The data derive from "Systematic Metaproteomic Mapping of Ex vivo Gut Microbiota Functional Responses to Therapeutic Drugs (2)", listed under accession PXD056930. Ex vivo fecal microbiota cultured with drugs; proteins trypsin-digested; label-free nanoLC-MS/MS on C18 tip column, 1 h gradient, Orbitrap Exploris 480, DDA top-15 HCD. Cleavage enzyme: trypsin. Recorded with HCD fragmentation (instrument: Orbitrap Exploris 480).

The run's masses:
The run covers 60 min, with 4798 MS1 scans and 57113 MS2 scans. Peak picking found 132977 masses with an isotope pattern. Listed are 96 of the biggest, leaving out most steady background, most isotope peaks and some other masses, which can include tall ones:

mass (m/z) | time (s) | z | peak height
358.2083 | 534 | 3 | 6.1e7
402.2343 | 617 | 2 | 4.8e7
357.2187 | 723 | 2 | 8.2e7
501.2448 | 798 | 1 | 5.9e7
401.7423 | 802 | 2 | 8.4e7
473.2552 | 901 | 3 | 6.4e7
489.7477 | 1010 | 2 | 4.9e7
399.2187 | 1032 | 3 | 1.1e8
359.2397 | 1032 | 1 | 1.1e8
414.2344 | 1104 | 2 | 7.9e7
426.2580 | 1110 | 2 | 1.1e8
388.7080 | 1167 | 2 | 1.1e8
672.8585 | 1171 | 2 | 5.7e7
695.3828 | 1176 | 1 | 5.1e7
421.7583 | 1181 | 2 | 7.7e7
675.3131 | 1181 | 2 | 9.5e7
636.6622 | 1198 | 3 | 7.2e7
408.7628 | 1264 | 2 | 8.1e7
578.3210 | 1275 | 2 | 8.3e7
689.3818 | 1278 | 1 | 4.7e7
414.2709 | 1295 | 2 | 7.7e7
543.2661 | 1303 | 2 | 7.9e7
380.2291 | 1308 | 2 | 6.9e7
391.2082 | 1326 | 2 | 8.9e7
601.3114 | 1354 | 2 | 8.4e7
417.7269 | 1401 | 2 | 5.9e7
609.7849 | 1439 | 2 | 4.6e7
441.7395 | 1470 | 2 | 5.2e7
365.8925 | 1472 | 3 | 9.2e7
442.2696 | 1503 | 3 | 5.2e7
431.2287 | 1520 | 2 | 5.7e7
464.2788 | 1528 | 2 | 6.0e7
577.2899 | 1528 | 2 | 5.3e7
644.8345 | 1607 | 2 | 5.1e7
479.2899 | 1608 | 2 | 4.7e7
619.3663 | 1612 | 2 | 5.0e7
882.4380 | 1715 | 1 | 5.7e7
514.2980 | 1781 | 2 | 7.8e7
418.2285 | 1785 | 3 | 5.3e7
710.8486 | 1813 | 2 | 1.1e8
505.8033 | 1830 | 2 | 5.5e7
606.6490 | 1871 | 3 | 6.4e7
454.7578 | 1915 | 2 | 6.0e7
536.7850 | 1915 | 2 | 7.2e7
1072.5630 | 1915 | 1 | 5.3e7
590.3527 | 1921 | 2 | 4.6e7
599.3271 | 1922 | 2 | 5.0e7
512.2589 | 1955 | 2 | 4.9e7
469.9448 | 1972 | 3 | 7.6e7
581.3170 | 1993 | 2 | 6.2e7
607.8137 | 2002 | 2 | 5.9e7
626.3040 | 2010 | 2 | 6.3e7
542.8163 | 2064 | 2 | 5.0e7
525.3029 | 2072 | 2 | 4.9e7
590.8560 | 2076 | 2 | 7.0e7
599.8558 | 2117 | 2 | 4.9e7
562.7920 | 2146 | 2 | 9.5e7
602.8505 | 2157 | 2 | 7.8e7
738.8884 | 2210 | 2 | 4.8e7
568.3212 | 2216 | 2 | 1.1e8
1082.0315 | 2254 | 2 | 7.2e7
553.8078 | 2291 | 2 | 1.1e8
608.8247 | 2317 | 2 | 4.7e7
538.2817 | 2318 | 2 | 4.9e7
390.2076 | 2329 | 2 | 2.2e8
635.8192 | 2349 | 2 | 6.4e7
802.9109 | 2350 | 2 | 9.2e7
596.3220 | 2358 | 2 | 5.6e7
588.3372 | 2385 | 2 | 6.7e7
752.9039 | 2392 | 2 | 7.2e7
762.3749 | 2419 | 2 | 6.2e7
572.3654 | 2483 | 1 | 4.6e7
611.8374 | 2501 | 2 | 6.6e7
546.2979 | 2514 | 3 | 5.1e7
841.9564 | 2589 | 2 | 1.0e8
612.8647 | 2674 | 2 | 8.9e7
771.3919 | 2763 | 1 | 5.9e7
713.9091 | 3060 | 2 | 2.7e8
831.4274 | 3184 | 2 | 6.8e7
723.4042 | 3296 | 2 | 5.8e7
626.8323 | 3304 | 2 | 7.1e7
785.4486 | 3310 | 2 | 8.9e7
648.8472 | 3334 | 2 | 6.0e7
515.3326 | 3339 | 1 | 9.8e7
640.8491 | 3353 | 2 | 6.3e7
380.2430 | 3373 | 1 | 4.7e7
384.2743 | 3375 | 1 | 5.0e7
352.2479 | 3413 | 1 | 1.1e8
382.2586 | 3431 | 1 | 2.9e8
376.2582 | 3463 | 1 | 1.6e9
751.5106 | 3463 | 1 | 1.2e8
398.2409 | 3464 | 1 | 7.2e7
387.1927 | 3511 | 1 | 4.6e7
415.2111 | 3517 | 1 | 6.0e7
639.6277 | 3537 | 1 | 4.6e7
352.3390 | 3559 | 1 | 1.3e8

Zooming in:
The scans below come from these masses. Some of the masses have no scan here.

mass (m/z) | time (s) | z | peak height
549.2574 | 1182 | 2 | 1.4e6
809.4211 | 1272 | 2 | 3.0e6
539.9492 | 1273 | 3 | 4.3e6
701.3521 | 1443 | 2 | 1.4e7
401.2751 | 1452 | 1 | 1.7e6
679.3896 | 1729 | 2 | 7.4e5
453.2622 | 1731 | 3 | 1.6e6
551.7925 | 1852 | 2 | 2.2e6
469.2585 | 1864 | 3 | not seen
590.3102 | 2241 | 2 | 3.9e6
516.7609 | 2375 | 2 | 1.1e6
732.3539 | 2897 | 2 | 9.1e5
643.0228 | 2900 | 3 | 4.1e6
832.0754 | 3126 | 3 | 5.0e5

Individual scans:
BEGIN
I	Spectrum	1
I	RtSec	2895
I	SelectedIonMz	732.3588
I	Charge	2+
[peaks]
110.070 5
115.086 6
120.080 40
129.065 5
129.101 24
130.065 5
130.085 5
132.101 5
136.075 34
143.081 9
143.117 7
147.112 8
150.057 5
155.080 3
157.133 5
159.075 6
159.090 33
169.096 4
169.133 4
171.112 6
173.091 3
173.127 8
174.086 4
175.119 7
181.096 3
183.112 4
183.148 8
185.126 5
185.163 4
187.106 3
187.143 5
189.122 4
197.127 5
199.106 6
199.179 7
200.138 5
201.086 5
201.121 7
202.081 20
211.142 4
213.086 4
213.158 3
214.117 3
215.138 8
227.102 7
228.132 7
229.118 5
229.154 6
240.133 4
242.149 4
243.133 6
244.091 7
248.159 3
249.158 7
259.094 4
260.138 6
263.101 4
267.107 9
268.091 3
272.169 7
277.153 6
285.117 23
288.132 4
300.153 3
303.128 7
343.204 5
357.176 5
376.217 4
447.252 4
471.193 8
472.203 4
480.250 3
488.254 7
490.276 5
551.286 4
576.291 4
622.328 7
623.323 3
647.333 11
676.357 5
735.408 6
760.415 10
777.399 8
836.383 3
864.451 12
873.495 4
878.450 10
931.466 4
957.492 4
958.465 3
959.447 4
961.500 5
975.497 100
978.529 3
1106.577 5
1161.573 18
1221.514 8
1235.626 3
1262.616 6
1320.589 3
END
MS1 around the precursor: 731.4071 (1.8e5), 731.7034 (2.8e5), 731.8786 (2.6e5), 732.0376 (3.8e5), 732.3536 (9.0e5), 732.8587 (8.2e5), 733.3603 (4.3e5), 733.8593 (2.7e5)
Ion assignments:
ion	m/z
y1	175.119
y2	272.169
y3	343.204
y4	490.276
y5	676.357
y6	777.399
y7	878.450
y8	975.497
y8 2+	488.254
y9	1161.573
y10	1262.616
b2	202.081
b3	303.128
y8-H2O	957.492
y8-NH3	958.465
b3-H2O	285.117
b4-H2O	471.193
a2	174.086
AP internal	169.096
PT-CO internal	171.112
PT-H2O internal	181.096
PT internal	199.106
TW-CO internal	260.138
TW internal	288.132
PTT internal	300.153
immonium F	120.080
immonium W	159.090
Rank 1: NSTWPTTWFAPR, 99%

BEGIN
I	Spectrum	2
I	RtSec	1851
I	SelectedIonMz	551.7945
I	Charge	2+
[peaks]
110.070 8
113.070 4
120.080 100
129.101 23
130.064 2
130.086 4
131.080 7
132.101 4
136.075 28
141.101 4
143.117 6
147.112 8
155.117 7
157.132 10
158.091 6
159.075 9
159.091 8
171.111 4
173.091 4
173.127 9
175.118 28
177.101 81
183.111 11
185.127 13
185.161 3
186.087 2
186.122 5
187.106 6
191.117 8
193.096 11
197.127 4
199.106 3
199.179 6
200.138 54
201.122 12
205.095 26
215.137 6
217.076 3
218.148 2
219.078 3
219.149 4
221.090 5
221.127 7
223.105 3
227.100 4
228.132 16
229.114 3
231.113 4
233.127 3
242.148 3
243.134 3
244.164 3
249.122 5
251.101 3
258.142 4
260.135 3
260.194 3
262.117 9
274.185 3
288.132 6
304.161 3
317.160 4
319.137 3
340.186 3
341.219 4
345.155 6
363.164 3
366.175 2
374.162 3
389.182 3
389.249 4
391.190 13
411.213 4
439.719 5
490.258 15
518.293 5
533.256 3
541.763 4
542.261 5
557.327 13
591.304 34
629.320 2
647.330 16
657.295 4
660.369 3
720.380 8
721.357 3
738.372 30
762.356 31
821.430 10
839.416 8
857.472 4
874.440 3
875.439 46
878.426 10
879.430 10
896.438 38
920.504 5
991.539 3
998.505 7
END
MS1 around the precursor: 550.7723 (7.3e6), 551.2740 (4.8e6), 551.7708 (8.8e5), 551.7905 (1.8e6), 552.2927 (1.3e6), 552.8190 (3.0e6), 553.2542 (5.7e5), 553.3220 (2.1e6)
Ion assignments:
ion	m/z
y1	175.118
y3	389.249
y4	518.293
y5	647.330
y6	762.356
y7	875.439
b2	228.132
b3	341.219
y1-NH3	158.091
y5-H2O	629.320
a2	200.138
Rank 1: NLLN[+0.9840]EETLR, 90%

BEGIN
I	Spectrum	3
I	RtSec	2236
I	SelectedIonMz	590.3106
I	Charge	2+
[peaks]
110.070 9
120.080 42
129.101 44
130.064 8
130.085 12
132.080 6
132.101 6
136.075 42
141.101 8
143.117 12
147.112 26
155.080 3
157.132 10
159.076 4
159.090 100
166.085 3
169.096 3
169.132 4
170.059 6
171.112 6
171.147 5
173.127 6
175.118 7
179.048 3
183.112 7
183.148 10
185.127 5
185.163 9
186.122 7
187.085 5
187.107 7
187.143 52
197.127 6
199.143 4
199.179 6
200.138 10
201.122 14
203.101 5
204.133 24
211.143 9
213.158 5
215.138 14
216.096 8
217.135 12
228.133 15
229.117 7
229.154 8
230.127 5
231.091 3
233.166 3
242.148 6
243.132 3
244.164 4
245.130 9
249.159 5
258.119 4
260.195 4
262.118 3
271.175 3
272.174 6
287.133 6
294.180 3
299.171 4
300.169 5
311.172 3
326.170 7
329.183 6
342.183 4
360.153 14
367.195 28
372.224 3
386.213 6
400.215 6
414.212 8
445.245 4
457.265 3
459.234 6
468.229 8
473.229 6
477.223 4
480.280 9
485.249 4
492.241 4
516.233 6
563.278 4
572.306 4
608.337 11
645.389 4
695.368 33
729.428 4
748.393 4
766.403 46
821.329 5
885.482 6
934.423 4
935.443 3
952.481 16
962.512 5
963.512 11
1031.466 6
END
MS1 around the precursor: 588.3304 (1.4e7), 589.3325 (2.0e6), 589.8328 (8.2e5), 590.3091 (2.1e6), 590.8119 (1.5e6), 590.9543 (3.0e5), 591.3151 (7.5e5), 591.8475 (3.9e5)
Ion assignments:
ion	m/z
y1	147.112
y2	204.133
y3	367.195
y4	480.280
y6	608.337
y7	695.368
y8	766.403
y9	952.481
b3	228.133
b4	414.212
b5	485.249
y1-H2O	129.101
y1-NH3	130.085
y2-H2O	186.122
y2-NH3	187.107
y8-H2O	748.393
y9-NH3 2+	468.229
a3	200.138
a4	386.213
GL-CO internal	143.117
AL-CO internal	157.132
AS internal	159.076
GL internal	171.112
AL internal	185.127
ASG internal	216.096
WA-CO internal	230.127
GAL internal	242.148
WA internal	258.119
LW-CO internal	272.174
ASGA internal	287.133
LW internal	300.169
immonium Y	136.075
immonium W	159.090
Rank 1: GGLWASGALYGK, 99%

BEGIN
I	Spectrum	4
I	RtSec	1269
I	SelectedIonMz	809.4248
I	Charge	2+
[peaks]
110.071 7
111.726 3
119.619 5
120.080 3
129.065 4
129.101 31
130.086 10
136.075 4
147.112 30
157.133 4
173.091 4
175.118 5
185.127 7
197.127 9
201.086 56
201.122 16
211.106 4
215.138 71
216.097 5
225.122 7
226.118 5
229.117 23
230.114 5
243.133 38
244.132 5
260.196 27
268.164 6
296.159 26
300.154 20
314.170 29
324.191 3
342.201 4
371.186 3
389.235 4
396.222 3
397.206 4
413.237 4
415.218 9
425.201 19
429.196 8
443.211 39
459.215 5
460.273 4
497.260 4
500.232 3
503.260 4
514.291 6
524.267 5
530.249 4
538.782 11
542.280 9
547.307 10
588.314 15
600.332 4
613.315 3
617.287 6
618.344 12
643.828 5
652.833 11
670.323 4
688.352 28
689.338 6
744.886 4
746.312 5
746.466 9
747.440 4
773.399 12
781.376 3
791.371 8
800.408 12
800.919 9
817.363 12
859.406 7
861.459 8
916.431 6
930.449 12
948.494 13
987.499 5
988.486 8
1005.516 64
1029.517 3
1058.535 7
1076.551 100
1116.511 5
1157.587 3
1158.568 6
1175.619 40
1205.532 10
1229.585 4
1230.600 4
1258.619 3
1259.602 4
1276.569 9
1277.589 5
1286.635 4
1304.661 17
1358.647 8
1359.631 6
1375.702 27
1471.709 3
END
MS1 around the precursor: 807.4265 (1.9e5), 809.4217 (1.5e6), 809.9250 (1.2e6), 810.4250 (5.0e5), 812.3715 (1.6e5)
Ion assignments:
ion	m/z
y1	147.112
y2	260.196
y3	389.235
y4	460.273
y5	547.307
y6	618.344
y8	861.459
y9	948.494
y10	1005.516
y10 2+	503.260
y11	1076.551
y11 2+	538.782
y12	1175.619
y12 2+	588.314
y13	1304.661
y13 2+	652.833
y14	1375.702
y14 2+	688.352
y15 2+	744.886
b2	243.133
b3	314.170
b4	443.211
b5	542.280
b6	613.315
b12	1158.568
b13	1229.585
b14	1358.647
b15	1471.709
y1-H2O	129.101
y1-NH3	130.086
y6-H2O	600.332
y10-H2O	987.499
y10-NH3	988.486
y11-H2O	1058.535
y13-H2O 2+	643.828
b2-H2O	225.122
b3-H2O	296.159
b4-H2O	425.201
b5-H2O	524.267
a2	215.138
a4	415.218
precursor-H2O 2+	800.408
AG internal	129.065
IA-CO internal	157.133
AE-CO internal	173.091
IA internal	185.127
AE internal	201.086
EV-CO internal	201.122
EV-H2O internal	211.106
AGS internal	216.097
EV internal	229.117
ASA internal	230.114
AEV internal	300.154
IAEV internal	413.237
Rank 1: EIAEVAGSDKASAELK, 99%

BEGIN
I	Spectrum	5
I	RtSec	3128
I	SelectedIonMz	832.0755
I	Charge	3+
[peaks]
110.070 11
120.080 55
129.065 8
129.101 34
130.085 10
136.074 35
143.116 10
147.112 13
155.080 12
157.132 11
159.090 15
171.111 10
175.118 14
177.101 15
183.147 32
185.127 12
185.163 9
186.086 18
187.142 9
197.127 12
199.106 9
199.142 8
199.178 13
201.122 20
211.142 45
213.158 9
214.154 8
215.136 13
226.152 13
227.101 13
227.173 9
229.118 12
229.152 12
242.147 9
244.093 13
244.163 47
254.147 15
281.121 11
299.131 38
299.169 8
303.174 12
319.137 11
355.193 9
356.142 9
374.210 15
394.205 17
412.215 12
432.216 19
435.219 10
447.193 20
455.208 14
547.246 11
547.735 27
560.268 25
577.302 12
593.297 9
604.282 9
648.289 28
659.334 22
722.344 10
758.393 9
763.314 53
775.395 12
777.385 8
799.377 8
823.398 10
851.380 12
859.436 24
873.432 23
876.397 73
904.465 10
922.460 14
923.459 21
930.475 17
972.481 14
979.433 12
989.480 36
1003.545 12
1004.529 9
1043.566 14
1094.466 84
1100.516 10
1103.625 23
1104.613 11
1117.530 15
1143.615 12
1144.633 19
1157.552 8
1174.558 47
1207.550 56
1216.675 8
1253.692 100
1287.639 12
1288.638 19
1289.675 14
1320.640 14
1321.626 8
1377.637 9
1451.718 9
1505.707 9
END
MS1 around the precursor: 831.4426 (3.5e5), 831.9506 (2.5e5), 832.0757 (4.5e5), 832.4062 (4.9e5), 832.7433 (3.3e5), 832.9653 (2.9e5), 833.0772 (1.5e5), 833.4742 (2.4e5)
Ion assignments:
ion	m/z
y1	175.118
y3	303.174
y4	432.216
y5	547.246
y6	648.289
y7	763.314
y8	876.397
y9	989.480
y10	1117.530
y11	1174.558
y12	1287.639
b2	199.142
b6	593.297
b7	722.344
b8	851.380
b10	979.433
b11	1094.466
b11 2+	547.735
b12	1207.550
b12 2+	604.282
b13	1320.640
b14	1377.637
b15	1505.707
y10-NH3	1100.516
LGQ internal	299.169
immonium H	110.070
Rank 1: VVEHGAEEGADLLGQLLDTDEGAR, 99%

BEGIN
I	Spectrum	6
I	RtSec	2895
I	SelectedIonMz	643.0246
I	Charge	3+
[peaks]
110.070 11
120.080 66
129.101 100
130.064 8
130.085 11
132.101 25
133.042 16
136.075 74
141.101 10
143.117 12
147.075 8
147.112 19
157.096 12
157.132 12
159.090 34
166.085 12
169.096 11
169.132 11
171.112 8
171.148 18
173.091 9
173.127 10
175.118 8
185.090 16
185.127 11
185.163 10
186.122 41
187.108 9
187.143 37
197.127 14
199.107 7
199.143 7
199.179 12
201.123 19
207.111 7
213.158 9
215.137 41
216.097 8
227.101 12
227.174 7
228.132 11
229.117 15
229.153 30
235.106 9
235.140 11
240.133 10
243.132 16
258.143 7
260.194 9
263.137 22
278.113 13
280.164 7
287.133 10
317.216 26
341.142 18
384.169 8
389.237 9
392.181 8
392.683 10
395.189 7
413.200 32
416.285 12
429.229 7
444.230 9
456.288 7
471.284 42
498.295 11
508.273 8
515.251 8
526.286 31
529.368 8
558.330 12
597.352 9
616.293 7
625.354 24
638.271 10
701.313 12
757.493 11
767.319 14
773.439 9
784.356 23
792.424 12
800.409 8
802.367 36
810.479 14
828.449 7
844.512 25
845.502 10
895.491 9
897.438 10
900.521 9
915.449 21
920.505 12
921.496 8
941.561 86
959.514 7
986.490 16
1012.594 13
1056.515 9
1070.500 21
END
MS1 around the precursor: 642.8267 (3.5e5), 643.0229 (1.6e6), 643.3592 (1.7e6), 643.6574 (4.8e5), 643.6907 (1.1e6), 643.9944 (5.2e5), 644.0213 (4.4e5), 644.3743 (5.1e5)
Ion assignments:
ion	m/z
y1	132.101
y2	260.194
y3	317.216
y4	416.285
y5	529.368
y8	844.512
y9	941.561
y9 2+	471.284
y10	1012.594
b6	701.313
b7	802.367
b8	915.449
b9	986.490
y10-NH3 2+	498.295
b7-H2O	784.356
b7-H2O 2+	392.683
b8-H2O	897.438
PSLD internal	413.200
SLDL internal	429.229
PSLDL internal	526.286
PSLDLV internal	625.354
immonium W	159.090
Rank 1: WKEGEATLAPSLDLVGKI, 98%

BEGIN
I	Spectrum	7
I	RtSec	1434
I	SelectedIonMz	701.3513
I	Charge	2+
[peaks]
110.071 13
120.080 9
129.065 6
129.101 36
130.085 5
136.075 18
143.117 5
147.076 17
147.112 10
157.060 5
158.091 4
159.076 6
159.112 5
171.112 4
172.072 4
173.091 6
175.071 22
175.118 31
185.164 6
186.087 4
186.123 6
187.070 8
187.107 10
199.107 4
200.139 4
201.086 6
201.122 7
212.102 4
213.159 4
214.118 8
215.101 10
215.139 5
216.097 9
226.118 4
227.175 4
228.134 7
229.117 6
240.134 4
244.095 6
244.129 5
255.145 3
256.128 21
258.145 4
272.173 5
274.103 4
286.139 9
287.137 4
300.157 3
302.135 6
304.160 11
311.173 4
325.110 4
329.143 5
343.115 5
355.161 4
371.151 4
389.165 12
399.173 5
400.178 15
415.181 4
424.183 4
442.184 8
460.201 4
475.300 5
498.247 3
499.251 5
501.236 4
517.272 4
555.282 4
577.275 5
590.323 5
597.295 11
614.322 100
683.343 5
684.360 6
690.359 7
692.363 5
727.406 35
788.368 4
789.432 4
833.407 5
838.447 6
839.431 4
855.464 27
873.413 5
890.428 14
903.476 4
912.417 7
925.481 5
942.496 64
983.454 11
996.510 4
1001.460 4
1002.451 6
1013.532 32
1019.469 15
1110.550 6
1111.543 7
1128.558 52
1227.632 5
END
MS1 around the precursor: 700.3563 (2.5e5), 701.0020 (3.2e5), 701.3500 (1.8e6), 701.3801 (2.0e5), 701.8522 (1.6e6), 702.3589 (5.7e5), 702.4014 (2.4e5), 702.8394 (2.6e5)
Ion assignments:
ion	m/z
y1	175.118
y2	304.160
y4	517.272
y5	614.322
y6	727.406
y7	855.464
y8	942.496
y9	1013.532
y10	1128.558
y11	1227.632
b2	175.071
b4	389.165
b5	460.201
b8	788.368
y1-NH3	158.091
y2-NH3	287.137
y5-NH3	597.295
y9-NH3	996.510
y10-H2O	1110.550
b2-H2O	157.060
b3-H2O	256.128
b4-H2O	371.151
a2	147.076
AS internal	159.076
SV-CO internal	159.112
NV-CO internal	186.123
DA internal	187.070
SV internal	187.107
VE-CO internal	201.122
PN internal	212.102
NV internal	214.118
VD internal	215.101
SQ internal	216.097
VE internal	229.117
DAS internal	274.103
VDA internal	286.139
SVD internal	302.135
y10-H2O isotope	1111.543
Rank 1: SSVDASQLPNVER, 99%

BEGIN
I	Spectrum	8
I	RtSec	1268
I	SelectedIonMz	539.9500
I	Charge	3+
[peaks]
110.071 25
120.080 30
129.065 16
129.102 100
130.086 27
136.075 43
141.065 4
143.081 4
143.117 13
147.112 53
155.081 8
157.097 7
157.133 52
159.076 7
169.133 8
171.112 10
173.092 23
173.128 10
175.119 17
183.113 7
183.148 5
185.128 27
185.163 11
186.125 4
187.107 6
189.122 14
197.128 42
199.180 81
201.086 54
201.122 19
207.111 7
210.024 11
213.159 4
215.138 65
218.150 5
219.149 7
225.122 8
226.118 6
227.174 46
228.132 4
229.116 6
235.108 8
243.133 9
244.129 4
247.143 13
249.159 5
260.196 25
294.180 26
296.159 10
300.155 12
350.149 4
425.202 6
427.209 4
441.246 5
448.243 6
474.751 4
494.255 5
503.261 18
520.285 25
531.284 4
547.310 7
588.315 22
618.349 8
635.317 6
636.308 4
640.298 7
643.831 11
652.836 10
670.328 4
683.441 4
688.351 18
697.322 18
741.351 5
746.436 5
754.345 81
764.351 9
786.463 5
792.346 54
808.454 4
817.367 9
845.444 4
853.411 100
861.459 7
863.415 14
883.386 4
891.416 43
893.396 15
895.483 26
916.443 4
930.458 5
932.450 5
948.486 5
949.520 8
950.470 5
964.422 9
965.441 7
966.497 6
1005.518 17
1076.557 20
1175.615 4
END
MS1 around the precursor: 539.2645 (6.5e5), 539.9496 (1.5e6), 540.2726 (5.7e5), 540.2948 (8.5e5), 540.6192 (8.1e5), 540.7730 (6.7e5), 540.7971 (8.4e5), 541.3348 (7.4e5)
The same neutral mass as scan 4, in a different charge state and at about the same time. Shared peaks include that scan's y9, y10, y10 2+, y11, y12, y12 2+, y13 2+ and y14 2+.
Ion assignments:
ion	m/z
y1	147.112
y2	260.196
y5	547.310
y6	618.349
y7	746.436
y8	861.459
y9	948.486
y9 2+	474.751
y10	1005.518
y10 2+	503.261
y11	1076.557
y12	1175.615
y12 2+	588.315
y13 2+	652.836
y14 2+	688.351
b2	243.133
b7	670.328
y1-H2O	129.102
y1-NH3	130.086
y10-H2O 2+	494.255
y13-H2O 2+	643.831
b2-H2O	225.122
b3-H2O	296.159
b4-H2O	425.202
a2	215.138
VAG internal	228.132
AEV internal	300.155
Rank 1: EIAEVAGSDKASAELK, 99%

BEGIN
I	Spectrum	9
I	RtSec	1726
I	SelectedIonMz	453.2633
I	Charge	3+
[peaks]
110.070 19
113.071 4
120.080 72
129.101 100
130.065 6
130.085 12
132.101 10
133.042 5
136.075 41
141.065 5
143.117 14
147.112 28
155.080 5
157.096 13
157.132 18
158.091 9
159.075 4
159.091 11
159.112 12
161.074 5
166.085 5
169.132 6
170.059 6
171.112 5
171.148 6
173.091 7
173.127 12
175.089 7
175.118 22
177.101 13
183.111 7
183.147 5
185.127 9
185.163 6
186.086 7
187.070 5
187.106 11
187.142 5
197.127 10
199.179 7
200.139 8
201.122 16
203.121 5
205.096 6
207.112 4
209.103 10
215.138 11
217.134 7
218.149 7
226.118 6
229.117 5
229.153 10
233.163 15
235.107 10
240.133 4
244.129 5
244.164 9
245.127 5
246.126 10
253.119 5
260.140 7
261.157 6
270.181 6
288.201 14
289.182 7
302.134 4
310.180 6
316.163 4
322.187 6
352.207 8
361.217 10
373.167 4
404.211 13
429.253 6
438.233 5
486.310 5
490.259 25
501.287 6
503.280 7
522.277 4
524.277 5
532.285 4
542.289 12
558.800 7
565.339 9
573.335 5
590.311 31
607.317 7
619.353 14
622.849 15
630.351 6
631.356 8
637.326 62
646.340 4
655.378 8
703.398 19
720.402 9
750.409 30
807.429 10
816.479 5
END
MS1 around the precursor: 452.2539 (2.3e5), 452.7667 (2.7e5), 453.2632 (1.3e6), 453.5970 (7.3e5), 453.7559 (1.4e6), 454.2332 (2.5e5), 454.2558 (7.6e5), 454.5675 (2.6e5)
Ion assignments:
ion	m/z
y1	147.112
y2	218.149
y3	289.182
y4	404.211
y5	503.280
y6	590.311
y7	703.398
y8	816.479
b2	186.086
b5	542.289
b6	655.378
y1-H2O	129.101
y1-NH3	130.085
y2-H2O	200.139
y2-NH3	201.122
b5-H2O	524.277
a2	158.091
Rank 1: NADKLIISVDAAK, 99%

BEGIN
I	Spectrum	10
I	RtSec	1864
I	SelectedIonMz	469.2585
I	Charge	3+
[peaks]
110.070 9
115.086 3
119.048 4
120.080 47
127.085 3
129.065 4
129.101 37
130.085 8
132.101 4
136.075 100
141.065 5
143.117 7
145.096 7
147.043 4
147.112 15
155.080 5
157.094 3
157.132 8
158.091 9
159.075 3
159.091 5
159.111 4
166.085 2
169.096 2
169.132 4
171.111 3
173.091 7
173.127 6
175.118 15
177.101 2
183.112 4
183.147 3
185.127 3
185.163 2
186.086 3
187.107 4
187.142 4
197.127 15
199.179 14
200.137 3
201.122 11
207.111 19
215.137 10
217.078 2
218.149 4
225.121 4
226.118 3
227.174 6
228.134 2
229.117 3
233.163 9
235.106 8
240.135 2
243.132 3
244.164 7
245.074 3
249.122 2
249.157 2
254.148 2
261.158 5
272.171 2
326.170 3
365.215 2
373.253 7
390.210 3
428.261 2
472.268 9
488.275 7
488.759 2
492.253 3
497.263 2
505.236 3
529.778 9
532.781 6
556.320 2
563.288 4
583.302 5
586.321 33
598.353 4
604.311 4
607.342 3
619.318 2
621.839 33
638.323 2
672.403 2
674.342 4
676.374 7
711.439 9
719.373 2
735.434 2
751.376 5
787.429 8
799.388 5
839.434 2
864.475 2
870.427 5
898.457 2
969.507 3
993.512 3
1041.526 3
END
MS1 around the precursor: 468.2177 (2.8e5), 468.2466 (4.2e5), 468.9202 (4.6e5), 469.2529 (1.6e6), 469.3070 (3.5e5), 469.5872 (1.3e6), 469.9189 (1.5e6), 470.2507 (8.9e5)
Ion assignments:
ion	m/z
y1	175.118
y3	373.253
y4	488.275
y6	674.342
y7	787.429
y8 2+	472.268
y9 2+	529.778
y10 2+	586.321
y11 2+	621.839
b2	235.106
b5	619.318
y1-NH3	158.091
y9-NH3	1041.526
a2	207.111
immonium Y	136.075
Rank 1: YAIDRLGEDVVR, 90%

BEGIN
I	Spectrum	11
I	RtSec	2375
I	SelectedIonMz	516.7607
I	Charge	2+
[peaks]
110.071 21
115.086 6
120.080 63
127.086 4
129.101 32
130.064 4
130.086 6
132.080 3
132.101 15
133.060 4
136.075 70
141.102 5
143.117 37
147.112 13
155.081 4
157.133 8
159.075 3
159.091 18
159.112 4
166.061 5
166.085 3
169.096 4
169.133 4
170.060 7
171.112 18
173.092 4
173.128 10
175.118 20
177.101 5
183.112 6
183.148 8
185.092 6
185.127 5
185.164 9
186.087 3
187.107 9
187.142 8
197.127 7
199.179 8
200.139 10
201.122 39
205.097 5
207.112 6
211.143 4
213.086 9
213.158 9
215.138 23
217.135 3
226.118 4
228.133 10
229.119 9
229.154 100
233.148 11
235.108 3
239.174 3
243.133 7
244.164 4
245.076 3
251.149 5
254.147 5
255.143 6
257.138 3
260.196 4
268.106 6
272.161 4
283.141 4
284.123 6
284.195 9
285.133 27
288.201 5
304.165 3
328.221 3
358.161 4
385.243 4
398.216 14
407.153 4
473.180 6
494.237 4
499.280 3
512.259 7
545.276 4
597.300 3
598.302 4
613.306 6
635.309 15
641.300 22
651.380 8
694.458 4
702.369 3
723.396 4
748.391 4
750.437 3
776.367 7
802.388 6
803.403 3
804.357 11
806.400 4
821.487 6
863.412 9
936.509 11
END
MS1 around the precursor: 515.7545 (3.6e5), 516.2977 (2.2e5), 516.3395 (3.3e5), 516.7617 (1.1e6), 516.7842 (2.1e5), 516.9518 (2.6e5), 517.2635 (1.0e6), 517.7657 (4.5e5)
Ion assignments:
ion	m/z
y1	132.101
y2	229.154
y5	635.309
y6	748.391
b2	285.133
b3	398.216
b4	512.259
b5	641.300
b6	804.357
y2-H2O	211.143
a2	257.138
a5	613.306
a6	776.367
NEY internal	407.153
HLNE internal	494.237
immonium H	110.071
immonium F	120.080
immonium Y	136.075
Rank 1: FHLNEYPL, 95%

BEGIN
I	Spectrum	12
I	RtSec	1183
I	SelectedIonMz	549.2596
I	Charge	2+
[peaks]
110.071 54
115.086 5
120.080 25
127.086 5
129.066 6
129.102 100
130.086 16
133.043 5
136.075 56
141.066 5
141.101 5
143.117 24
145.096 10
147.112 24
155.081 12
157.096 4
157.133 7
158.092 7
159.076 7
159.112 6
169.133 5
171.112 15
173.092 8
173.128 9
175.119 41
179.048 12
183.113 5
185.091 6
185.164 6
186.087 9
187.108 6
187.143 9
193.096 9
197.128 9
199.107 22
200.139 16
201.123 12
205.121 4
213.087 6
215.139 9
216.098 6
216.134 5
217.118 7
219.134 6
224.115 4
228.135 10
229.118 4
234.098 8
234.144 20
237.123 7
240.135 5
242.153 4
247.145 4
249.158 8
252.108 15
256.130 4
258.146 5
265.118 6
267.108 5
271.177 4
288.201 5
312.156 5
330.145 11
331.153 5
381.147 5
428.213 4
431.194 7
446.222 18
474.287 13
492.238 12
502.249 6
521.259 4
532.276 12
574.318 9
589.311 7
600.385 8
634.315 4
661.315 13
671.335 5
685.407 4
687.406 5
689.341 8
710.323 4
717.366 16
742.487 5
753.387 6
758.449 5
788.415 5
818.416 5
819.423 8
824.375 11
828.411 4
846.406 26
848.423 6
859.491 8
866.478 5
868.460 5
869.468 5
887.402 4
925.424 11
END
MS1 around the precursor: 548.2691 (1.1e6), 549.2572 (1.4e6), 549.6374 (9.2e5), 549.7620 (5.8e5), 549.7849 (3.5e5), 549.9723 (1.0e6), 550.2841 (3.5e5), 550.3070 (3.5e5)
Ion assignments:
ion	m/z
y1	175.119
y2	288.201
y3	474.287
y4	589.311
y5	717.366
y6	846.406
y7 2+	492.238
b3	252.108
b4	381.147
y1-NH3	158.092
y2-NH3	271.177
b3-H2O	234.098
a3	224.115
immonium H	110.071
Rank 1: GGHEQDWIR, 99%

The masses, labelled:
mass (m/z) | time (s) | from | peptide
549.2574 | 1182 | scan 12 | GGHEQDWIR
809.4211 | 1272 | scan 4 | EIAEVAGSDKASAELK
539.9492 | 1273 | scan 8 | EIAEVAGSDKASAELK
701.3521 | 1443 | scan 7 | SSVDASQLPNVER
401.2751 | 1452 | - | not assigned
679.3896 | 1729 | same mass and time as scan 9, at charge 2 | NADKLIISVDAAK
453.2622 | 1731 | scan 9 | NADKLIISVDAAK
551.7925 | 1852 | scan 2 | NLLN[+0.9840]EETLR
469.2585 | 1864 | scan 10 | YAIDRLGEDVVR
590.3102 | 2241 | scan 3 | GGLWASGALYGK
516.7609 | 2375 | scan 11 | FHLNEYPL
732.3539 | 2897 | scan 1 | NSTWPTTWFAPR
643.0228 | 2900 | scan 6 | WKEGEATLAPSLDLVGKI
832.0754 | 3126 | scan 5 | VVEHGAEEGADLLGQLLDTDEGAR